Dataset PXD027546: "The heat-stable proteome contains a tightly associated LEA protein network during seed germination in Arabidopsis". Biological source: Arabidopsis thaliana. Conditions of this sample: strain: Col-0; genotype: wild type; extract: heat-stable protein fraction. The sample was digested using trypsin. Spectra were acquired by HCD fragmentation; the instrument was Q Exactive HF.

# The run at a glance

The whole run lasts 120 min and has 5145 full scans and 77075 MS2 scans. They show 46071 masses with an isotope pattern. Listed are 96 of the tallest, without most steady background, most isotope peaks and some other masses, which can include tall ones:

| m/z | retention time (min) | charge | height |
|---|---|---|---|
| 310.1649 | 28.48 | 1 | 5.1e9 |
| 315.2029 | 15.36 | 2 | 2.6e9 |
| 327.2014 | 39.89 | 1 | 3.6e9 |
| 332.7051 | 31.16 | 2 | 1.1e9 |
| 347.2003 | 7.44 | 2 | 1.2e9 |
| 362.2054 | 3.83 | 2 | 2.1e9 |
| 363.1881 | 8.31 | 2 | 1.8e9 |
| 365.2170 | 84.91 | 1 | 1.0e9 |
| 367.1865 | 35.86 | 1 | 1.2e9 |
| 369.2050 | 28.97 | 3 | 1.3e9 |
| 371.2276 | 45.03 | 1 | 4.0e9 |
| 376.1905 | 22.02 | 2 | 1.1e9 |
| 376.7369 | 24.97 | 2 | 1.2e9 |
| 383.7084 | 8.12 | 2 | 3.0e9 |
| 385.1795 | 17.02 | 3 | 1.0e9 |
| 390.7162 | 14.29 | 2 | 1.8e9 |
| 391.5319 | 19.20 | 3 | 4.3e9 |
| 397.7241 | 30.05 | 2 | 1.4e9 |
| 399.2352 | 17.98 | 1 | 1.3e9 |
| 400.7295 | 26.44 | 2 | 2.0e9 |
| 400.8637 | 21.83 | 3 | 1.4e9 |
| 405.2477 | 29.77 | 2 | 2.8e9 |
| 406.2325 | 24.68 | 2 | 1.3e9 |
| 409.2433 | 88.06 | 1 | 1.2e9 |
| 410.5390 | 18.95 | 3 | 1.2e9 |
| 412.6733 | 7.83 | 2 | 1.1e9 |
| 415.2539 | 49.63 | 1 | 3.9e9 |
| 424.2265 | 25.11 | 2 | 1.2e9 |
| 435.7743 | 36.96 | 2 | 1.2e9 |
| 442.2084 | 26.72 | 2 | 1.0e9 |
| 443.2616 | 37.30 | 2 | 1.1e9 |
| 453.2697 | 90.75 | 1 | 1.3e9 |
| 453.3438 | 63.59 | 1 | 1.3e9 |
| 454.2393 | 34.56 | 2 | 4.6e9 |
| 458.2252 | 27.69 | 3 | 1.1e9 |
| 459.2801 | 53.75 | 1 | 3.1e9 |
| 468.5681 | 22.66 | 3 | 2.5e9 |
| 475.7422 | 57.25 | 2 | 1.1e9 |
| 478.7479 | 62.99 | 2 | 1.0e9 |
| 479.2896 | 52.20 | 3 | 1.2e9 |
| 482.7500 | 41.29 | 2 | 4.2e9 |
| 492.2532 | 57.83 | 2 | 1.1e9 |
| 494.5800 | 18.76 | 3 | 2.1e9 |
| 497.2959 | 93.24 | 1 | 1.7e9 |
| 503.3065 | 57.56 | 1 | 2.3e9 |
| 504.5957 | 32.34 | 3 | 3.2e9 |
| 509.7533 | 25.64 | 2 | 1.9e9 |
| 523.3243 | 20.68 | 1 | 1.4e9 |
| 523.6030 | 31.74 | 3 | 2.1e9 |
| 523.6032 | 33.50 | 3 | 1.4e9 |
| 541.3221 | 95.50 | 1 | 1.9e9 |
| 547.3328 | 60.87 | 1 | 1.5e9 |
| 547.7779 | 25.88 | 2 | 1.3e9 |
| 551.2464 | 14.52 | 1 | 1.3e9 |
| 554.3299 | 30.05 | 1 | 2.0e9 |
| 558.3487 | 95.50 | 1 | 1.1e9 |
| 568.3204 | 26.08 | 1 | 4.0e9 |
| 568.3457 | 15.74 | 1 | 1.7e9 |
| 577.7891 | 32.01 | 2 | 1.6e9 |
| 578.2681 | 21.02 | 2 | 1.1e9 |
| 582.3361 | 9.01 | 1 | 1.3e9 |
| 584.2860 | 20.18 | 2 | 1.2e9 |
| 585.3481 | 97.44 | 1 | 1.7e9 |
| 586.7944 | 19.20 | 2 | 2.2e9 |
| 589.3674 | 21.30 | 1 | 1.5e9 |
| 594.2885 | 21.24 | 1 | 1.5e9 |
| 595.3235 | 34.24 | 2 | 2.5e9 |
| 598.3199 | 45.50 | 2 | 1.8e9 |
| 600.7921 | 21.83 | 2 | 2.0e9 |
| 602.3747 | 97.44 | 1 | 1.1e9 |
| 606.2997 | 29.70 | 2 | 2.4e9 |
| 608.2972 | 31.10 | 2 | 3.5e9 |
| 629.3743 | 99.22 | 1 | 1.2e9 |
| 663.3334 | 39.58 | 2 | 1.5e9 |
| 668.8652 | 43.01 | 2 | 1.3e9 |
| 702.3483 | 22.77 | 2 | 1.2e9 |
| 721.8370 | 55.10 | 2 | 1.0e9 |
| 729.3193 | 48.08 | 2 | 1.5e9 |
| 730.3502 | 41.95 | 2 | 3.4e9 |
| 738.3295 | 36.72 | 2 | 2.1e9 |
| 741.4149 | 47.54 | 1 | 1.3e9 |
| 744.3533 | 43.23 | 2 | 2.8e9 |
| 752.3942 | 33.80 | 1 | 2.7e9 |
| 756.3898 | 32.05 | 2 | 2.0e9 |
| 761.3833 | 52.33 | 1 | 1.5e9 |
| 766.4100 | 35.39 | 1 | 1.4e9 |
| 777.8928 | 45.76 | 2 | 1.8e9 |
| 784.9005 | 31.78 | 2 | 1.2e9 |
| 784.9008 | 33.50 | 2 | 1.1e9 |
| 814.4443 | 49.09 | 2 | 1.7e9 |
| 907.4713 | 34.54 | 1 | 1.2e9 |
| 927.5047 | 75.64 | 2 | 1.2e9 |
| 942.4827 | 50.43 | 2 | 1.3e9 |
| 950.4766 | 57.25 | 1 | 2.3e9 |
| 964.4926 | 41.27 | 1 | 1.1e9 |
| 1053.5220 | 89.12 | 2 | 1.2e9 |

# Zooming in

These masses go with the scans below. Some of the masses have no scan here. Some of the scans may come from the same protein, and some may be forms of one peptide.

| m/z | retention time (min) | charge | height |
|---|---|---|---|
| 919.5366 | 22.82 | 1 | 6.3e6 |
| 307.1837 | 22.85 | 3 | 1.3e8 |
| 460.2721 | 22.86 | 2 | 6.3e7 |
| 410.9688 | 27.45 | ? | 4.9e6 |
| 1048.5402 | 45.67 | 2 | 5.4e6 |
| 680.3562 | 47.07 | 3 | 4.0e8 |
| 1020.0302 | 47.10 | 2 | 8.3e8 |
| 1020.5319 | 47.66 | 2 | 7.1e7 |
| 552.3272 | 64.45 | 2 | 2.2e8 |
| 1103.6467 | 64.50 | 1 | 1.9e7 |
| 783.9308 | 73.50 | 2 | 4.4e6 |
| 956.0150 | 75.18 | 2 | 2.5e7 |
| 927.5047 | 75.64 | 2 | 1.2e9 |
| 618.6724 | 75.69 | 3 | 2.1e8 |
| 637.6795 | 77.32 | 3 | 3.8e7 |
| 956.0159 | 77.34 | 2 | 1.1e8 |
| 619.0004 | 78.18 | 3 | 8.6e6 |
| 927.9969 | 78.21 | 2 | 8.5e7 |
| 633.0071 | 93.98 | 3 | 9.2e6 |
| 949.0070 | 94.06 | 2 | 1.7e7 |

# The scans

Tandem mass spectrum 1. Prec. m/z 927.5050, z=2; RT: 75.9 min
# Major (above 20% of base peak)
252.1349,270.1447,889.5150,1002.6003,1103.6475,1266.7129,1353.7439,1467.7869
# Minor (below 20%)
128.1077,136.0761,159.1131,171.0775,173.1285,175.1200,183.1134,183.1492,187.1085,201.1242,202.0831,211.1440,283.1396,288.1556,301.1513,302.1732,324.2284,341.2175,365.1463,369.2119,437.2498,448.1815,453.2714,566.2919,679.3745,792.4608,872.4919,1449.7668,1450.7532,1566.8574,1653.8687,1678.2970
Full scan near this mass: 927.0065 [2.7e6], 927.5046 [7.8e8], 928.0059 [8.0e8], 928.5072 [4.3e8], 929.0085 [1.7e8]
Best candidate: VTSVNSYTLPILEYVR (confidence 99%)
Fragment assignments: 175.1200 -> y1, 437.2498 -> y3, 566.2919 -> y4, 679.3745 -> y5, 792.4608 -> y6, 889.5150 -> y7, 1002.6003 -> y8, 1103.6475 -> y9, 1266.7129 -> y10, 1353.7439 -> y11, 1467.7869 -> y12, 1566.8574 -> y13, 201.1242 -> b2, 288.1556 -> b3, 872.4919 -> y7-NH3, 1449.7668 -> y12-H2O, 1450.7532 -> y12-NH3, 183.1134 -> b2-H2O, 270.1447 -> b3-H2O, 369.2119 -> b4-H2O, 173.1285 -> a2, 159.1131 -> int. SV-CO, 183.1492 -> int. LP-CO, 187.1085 -> int. SV, 202.0831 -> int. NS, 211.1440 -> int. LP, 283.1396 -> int. SVN-H2O, 301.1513 -> int. SVN, 324.2284 -> int. LPI, 365.1463 -> int. NSY, 453.2714 -> int. PILE, 136.0761 -> imm(Y)

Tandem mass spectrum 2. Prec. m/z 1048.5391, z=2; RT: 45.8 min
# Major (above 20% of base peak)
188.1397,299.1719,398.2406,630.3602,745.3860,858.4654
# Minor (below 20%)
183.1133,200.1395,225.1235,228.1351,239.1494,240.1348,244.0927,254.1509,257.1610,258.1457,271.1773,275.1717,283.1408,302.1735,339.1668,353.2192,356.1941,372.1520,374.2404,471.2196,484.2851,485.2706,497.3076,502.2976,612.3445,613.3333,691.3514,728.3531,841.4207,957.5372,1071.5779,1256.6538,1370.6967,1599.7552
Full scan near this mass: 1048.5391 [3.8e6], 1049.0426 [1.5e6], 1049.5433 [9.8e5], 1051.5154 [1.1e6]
Best candidate: (+57.02)-IQVVNDNGQNVLDQQVQK (confidence 75%)
Fragment assignments: 275.1717 -> y2, 374.2404 -> y3, 502.2976 -> y4, 630.3602 -> y5, 745.3860 -> y6, 858.4654 -> y7, 957.5372 -> y8, 1071.5779 -> y9, 1256.6538 -> y11, 1370.6967 -> y12, 1599.7552 -> y14, 299.1719 -> b2, 398.2406 -> b3, 497.3076 -> b4, 257.1610 -> y2-H2O, 258.1457 -> y2-NH3, 484.2851 -> y4-H2O, 485.2706 -> y4-NH3, 613.3333 -> y5-NH3, 728.3531 -> y6-NH3, 841.4207 -> y15-NH3++, 271.1773 -> a2, 200.1395 -> int. QV-CO, 228.1351 -> int. QV, 244.0927 -> int. DQ, 356.1941 -> int. QQV, 372.1520 -> int. DQQ, 471.2196 -> int. DQQV

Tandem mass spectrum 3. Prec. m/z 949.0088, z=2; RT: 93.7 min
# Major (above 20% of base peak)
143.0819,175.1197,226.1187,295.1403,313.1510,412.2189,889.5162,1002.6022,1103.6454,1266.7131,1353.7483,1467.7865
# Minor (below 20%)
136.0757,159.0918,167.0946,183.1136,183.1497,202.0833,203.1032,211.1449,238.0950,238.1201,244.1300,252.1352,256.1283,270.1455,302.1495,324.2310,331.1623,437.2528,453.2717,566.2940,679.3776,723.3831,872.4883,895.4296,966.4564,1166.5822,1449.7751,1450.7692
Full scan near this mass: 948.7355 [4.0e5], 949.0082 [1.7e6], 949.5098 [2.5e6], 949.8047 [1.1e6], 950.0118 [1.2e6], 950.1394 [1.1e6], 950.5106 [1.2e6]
Compared with scan 1, this peptide measures about 43.01 Da heavier. Recurring here: that scan's y4, y5, y7, y8, y9, y10, y11 and y12. Shifted by that mass: that scan's b2 to 244.1300, b3 to 331.1623.
Best candidate: (+43.01)-VTSVNSYTLPILEYVR (confidence 90%)
Fragment assignments: 175.1197 -> y1, 437.2528 -> y3, 566.2940 -> y4, 679.3776 -> y5, 889.5162 -> y7, 1002.6022 -> y8, 1103.6454 -> y9, 1266.7131 -> y10, 1353.7483 -> y11, 1467.7865 -> y12, 143.0819 -> b1, 244.1300 -> b2, 331.1623 -> b3, 872.4883 -> y7-NH3, 1449.7751 -> y12-H2O, 1450.7692 -> y12-NH3, 226.1187 -> b2-H2O, 313.1510 -> b3-H2O, 412.2189 -> b4-H2O, 183.1497 -> int. LP-CO, 202.0833 -> int. NS, 211.1449 -> int. LP, 324.2310 -> int. LPI, 453.2717 -> int. PILE, 136.0757 -> imm(Y)

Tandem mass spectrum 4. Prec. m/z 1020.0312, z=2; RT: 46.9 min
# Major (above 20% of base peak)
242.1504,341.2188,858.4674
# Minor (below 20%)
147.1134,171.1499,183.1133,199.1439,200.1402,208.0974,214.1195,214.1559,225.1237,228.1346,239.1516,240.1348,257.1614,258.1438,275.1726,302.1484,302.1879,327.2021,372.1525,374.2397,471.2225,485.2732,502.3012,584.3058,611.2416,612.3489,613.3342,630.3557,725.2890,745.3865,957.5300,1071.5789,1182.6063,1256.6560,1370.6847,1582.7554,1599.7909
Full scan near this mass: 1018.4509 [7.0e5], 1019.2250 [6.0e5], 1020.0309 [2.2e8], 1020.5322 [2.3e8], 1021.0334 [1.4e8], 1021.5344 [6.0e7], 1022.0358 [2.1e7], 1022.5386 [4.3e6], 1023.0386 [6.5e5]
Best candidate: IQVVNDNGQNVLDQQVQK (confidence 99%)
Fragment assignments: 147.1134 -> y1, 275.1726 -> y2, 374.2397 -> y3, 502.3012 -> y4, 630.3557 -> y5, 745.3865 -> y6, 858.4674 -> y7, 957.5300 -> y8, 1071.5789 -> y9, 1256.6560 -> y11, 1370.6847 -> y12, 1599.7909 -> y14, 242.1504 -> b2, 341.2188 -> b3, 257.1614 -> y2-H2O, 258.1438 -> y2-NH3, 485.2732 -> y4-NH3, 613.3342 -> y5-NH3, 1182.6063 -> y10-NH3, 1582.7554 -> y14-NH3, 225.1237 -> b2-NH3, 214.1559 -> a2, 171.1499 -> int. VV-CO, 199.1439 -> int. VV, 200.1402 -> int. QV-CO, 214.1195 -> int. VN, 228.1346 -> int. QV, 327.2021 -> int. QVV, 372.1525 -> int. DQQ, 471.2225 -> int. DQQV

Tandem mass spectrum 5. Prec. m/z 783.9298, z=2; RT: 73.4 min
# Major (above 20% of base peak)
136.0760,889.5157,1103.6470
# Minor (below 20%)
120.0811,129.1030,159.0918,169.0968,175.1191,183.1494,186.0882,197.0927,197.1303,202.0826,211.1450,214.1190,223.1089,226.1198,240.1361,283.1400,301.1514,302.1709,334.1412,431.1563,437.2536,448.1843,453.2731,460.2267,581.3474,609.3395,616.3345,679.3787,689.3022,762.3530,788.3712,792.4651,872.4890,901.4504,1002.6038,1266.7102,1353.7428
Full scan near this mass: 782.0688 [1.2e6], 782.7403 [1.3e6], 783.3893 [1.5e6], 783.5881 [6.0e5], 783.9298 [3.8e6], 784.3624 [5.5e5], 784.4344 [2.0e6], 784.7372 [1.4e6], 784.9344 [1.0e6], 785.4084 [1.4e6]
Against scan 1, this peptide measures about 287.15 Da lighter. Shared peaks include scan 1's y3, y5, y6, y7, y8, y9, y10 and y11.
Best candidate: VNSYTLPILEYVR (confidence 99%)
Fragment assignments: 175.1191 -> y1, 437.2536 -> y3, 679.3787 -> y5, 792.4651 -> y6, 889.5157 -> y7, 1002.6038 -> y8, 1103.6470 -> y9, 1266.7102 -> y10, 1353.7428 -> y11, 214.1190 -> b2, 301.1514 -> b3, 872.4890 -> y7-NH3, 197.0927 -> b2-NH3, 283.1400 -> b3-H2O, 183.1494 -> int. LP-CO, 202.0826 -> int. NS, 211.1450 -> int. LP, 453.2731 -> int. PILE, 616.3345 -> int. PILEY, 136.0760 -> imm(Y)

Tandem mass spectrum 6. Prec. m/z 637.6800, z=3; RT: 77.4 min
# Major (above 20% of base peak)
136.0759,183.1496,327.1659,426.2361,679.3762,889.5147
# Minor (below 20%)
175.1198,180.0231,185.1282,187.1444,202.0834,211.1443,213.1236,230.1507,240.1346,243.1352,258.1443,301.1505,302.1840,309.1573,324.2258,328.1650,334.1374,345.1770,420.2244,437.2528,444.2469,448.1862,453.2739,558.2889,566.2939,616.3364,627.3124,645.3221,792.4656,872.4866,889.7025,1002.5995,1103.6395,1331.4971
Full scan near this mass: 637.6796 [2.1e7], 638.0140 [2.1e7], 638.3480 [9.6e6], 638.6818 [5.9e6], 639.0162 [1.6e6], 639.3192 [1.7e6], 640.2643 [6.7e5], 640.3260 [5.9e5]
Compared with scan 1, the neutral mass is about 57.02 Da heavier. Shared peaks include scan 1's y1, y3, y4, y5, y6, y7, y8 and y9. Shifted by that mass: that scan's b2 to 258.1443, b3 to 345.1770.
Best candidate: (+57.02)-VTSVNSYTLPILEYVR (confidence 75%)
Fragment assignments: 175.1198 -> y1, 437.2528 -> y3, 566.2939 -> y4, 679.3762 -> y5, 792.4656 -> y6, 889.5147 -> y7, 1002.5995 -> y8, 1103.6395 -> y9, 258.1443 -> b2, 345.1770 -> b3, 444.2469 -> b4, 558.2889 -> b5, 645.3221 -> b6, 420.2244 -> y3-NH3, 872.4866 -> y7-NH3, 240.1346 -> b2-H2O, 327.1659 -> b3-H2O, 426.2361 -> b4-H2O, 627.3124 -> b6-H2O, 230.1507 -> a2, 183.1496 -> int. LP-CO, 202.0834 -> int. NS, 211.1443 -> int. LP, 243.1352 -> int. LE, 301.1505 -> int. SVN, 324.2258 -> int. LPI, 453.2739 -> int. PILE, 616.3364 -> int. PILEY, 136.0759 -> imm(Y)

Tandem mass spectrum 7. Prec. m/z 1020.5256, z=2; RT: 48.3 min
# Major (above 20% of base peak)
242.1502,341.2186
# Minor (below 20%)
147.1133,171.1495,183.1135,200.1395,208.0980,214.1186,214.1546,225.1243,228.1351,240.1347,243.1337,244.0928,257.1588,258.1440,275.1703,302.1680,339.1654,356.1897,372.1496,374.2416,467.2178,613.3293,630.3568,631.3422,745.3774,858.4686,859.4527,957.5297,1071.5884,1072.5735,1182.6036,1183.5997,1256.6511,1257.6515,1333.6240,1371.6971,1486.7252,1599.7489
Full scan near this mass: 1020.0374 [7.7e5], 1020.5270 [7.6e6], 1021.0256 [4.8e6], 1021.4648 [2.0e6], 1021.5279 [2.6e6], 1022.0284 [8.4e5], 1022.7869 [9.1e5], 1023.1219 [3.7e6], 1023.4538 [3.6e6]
Compared with scan 4, this peptide measures about 0.99 Da heavier. Recurring here: scan 4's b3, y1, y2, y3, y5, y6, y7 and y8. Moved by the same mass: scan 4's y9 to 1072.5735, y11 to 1257.6515, y12 to 1371.6971.
Best candidate: IQVVNDNGQN(+0.98)VLDQQVQK (confidence 65%); or IQVVNDN(+0.98)GQNVLDQQVQK (confidence 25%); or IQVVNDNGQ(+0.98)NVLDQQVQK (confidence 5%)
Positional isomers that this scan does not fully resolve.
Fragment assignments under the best match: 147.1133 -> y1, 275.1703 -> y2, 374.2416 -> y3, 630.3568 -> y5, 745.3774 -> y6, 858.4686 -> y7, 957.5297 -> y8, 1072.5735 -> y9, 1257.6515 -> y11, 1371.6971 -> y12, 1486.7252 -> y13, 242.1502 -> b2, 341.2186 -> b3, 257.1588 -> y2-H2O, 258.1440 -> y2-NH3, 613.3293 -> y5-NH3, 1182.6036 -> y10-H2O, 1183.5997 -> y10-NH3, 225.1243 -> b2-NH3, 214.1546 -> a2, 200.1395 -> int. QV-CO, 214.1186 -> int. VN, 228.1351 -> int. QV, 244.0928 -> int. QN(+0.98), 372.1496 -> int. DQQ

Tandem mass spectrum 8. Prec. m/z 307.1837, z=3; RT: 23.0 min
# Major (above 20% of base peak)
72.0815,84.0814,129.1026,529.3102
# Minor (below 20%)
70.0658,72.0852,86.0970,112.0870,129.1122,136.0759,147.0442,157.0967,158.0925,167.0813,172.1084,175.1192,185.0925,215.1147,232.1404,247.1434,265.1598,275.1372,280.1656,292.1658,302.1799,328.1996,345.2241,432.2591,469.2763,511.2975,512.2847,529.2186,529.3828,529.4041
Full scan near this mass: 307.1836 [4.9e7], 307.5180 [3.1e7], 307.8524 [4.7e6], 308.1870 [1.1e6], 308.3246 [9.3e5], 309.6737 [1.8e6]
Best candidate: VYKPSLGR (confidence 99%)
Fragment assignments: 175.1192 -> y1, 232.1404 -> y2, 345.2241 -> y3, 432.2591 -> y4, 529.3102 -> y5, 265.1598 -> y5++, 158.0925 -> y1-NH3, 215.1147 -> y2-NH3, 328.1996 -> y3-NH3, 511.2975 -> y5-H2O, 512.2847 -> y5-NH3, 157.0967 -> int. PS-CO, 167.0813 -> int. PS-H2O, 185.0925 -> int. PS, 292.1658 -> int. YK, 70.0658 -> imm(P), 72.0815 -> imm(V), 84.0814 -> imm(K-NH3), 86.0970 -> imm(L/I), 112.0870 -> imm(R-NH3), 129.1122 -> imm(R), 136.0759 -> imm(Y)

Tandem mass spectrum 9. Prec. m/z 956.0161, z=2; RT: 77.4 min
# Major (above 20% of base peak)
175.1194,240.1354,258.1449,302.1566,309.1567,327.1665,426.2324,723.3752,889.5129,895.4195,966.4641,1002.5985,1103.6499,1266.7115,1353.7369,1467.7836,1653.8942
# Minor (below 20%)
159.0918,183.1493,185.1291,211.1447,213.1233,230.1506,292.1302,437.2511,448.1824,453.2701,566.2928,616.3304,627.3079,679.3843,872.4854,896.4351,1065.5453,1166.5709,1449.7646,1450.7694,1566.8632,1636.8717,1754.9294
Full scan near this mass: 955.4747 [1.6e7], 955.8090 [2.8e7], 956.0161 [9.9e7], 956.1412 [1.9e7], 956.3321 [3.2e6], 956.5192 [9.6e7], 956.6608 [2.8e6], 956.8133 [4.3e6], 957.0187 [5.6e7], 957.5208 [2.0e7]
Relative to scan 1, the neutral mass is about 57.02 Da heavier. The peaks in common include that scan's y5, y7, y8, y9, y10, y11, y12 and y13. Shifted by that mass: that scan's b2 to 258.1449.
Best candidate: (+57.02)-VTSVNSYTLPILEYVR (confidence 85%)
Fragment assignments: 175.1194 -> y1, 437.2511 -> y3, 566.2928 -> y4, 679.3843 -> y5, 889.5129 -> y7, 1002.5985 -> y8, 1103.6499 -> y9, 1266.7115 -> y10, 1353.7369 -> y11, 1467.7836 -> y12, 1566.8632 -> y13, 1653.8942 -> y14, 1754.9294 -> y15, 258.1449 -> b2, 872.4854 -> y7-NH3, 1449.7646 -> y12-H2O, 1450.7694 -> y12-NH3, 1636.8717 -> y14-NH3, 240.1354 -> b2-H2O, 327.1665 -> b3-H2O, 426.2324 -> b4-H2O, 627.3079 -> b6-H2O, 230.1506 -> a2, 183.1493 -> int. LP-CO, 211.1447 -> int. LP, 453.2701 -> int. PILE, 616.3304 -> int. PILEY

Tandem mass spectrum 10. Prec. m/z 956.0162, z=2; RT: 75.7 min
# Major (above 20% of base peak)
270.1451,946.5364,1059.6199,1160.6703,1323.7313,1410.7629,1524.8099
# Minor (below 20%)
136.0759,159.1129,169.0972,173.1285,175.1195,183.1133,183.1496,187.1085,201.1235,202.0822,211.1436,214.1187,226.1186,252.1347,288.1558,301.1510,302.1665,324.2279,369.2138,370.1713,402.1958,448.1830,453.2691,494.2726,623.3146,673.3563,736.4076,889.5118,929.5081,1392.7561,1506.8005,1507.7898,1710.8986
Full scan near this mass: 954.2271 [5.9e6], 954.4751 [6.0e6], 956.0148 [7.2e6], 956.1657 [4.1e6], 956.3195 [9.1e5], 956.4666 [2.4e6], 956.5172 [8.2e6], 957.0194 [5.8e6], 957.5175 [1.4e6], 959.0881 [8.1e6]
Best candidate: unassigned

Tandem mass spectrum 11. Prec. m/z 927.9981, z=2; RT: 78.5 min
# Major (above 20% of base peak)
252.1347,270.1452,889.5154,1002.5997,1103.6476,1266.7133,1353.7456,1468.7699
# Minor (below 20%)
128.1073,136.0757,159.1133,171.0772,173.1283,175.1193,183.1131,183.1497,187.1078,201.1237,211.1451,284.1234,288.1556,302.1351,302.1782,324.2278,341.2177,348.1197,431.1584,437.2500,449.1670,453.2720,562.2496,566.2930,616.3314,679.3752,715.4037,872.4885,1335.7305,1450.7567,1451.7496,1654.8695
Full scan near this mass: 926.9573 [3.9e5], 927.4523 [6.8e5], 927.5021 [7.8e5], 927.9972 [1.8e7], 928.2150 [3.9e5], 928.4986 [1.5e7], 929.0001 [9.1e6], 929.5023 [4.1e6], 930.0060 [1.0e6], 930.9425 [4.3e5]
Compared with scan 1, the neutral mass is about 0.99 Da heavier. Shared peaks include that scan's y3, y4, y5, y7, y8, y9, y10 and y11. Moved by the same mass: that scan's y12 to 1468.7699.
Best candidate: VTSVN(+0.98)SYTLPILEYVR (confidence 99%)
Fragment assignments: 175.1193 -> y1, 437.2500 -> y3, 566.2930 -> y4, 679.3752 -> y5, 889.5154 -> y7, 1002.5997 -> y8, 1103.6476 -> y9, 1266.7133 -> y10, 1353.7456 -> y11, 1468.7699 -> y12, 1654.8695 -> y14, 201.1237 -> b2, 288.1556 -> b3, 872.4885 -> y7-NH3, 1335.7305 -> y11-H2O, 1450.7567 -> y12-H2O, 1451.7496 -> y12-NH3, 183.1131 -> b2-H2O, 270.1452 -> b3-H2O, 173.1283 -> a2, 159.1133 -> int. SV-CO, 183.1497 -> int. LP-CO, 187.1078 -> int. SV, 211.1451 -> int. LP, 284.1234 -> int. SVN(+0.98)-H2O, 302.1351 -> int. SVN(+0.98), 324.2278 -> int. LPI, 453.2720 -> int. PILE, 616.3314 -> int. PILEY, 715.4037 -> int. PILEYV, 136.0757 -> imm(Y)

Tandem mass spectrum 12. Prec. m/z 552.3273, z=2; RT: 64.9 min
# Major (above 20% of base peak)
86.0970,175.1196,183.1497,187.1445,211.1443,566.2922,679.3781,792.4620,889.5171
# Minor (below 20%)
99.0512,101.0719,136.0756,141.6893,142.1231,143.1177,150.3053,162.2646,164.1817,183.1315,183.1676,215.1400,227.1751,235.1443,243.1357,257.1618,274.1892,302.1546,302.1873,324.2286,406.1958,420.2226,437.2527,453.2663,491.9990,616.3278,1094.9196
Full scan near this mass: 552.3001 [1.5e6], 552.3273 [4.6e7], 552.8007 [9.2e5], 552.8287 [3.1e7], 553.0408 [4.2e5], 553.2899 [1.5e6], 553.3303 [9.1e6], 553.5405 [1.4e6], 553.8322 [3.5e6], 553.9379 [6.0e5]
Relative to scan 5, the neutral mass is about 463.20 Da lighter. Recurring here: scan 5's y1, y3, y5, y6 and y7.
Best candidate: TLPILEYVR (confidence 99%)
Fragment assignments: 175.1196 -> y1, 274.1892 -> y2, 437.2527 -> y3, 566.2922 -> y4, 679.3781 -> y5, 792.4620 -> y6, 889.5171 -> y7, 215.1400 -> b2, 257.1618 -> y2-NH3, 420.2226 -> y3-NH3, 187.1445 -> a2, 183.1497 -> int. LP-CO, 211.1443 -> int. LP, 227.1751 -> int. IL, 243.1357 -> int. LE, 324.2286 -> int. LPI, 406.1958 -> int. LEY, 86.0970 -> imm(L/I), 136.0756 -> imm(Y)

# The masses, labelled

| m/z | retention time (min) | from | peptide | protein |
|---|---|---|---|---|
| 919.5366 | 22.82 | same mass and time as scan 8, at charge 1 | VYKPSLGR | CRC |
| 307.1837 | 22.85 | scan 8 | VYKPSLGR | CRC |
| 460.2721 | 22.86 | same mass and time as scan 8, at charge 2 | VYKPSLGR | CRC |
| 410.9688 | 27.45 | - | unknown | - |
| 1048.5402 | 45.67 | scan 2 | (+57.02)-IQVVNDNGQNVLDQQVQK (uncertain) | CRC, if the peptide is right |
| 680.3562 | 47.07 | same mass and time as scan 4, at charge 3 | IQVVNDNGQNVLDQQVQK | CRC |
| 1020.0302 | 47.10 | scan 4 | IQVVNDNGQNVLDQQVQK | CRC |
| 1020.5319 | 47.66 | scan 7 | IQVVNDNGQN(+0.98)VLDQQVQK (site uncertain) | CRC |
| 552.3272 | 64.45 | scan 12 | TLPILEYVR | CRC |
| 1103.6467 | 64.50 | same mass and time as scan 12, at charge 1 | TLPILEYVR | CRC |
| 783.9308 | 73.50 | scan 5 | VNSYTLPILEYVR | CRC |
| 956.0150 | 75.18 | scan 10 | unknown | - |
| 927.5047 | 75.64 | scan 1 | VTSVNSYTLPILEYVR | CRC |
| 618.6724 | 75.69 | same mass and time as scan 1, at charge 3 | VTSVNSYTLPILEYVR | CRC |
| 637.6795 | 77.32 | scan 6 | (+57.02)-VTSVNSYTLPILEYVR (uncertain) | CRC, if the peptide is right |
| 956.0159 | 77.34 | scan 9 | (+57.02)-VTSVNSYTLPILEYVR | CRC |
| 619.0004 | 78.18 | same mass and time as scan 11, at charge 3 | VTSVN(+0.98)SYTLPILEYVR | CRC |
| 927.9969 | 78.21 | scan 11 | VTSVN(+0.98)SYTLPILEYVR | CRC |
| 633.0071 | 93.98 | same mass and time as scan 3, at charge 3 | (+43.01)-VTSVNSYTLPILEYVR | CRC |
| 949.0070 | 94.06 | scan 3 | (+43.01)-VTSVNSYTLPILEYVR | CRC |

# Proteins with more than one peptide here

- Scans 1, 3, 4, 5, 7, 8, 9, 11 and 12: 5 peptides of 12S seed storage protein CRC (CRC, Q96318). These scans cover residues 356-379 and 414-431 of its 524 residues. Scans 2 and 6 may belong here too.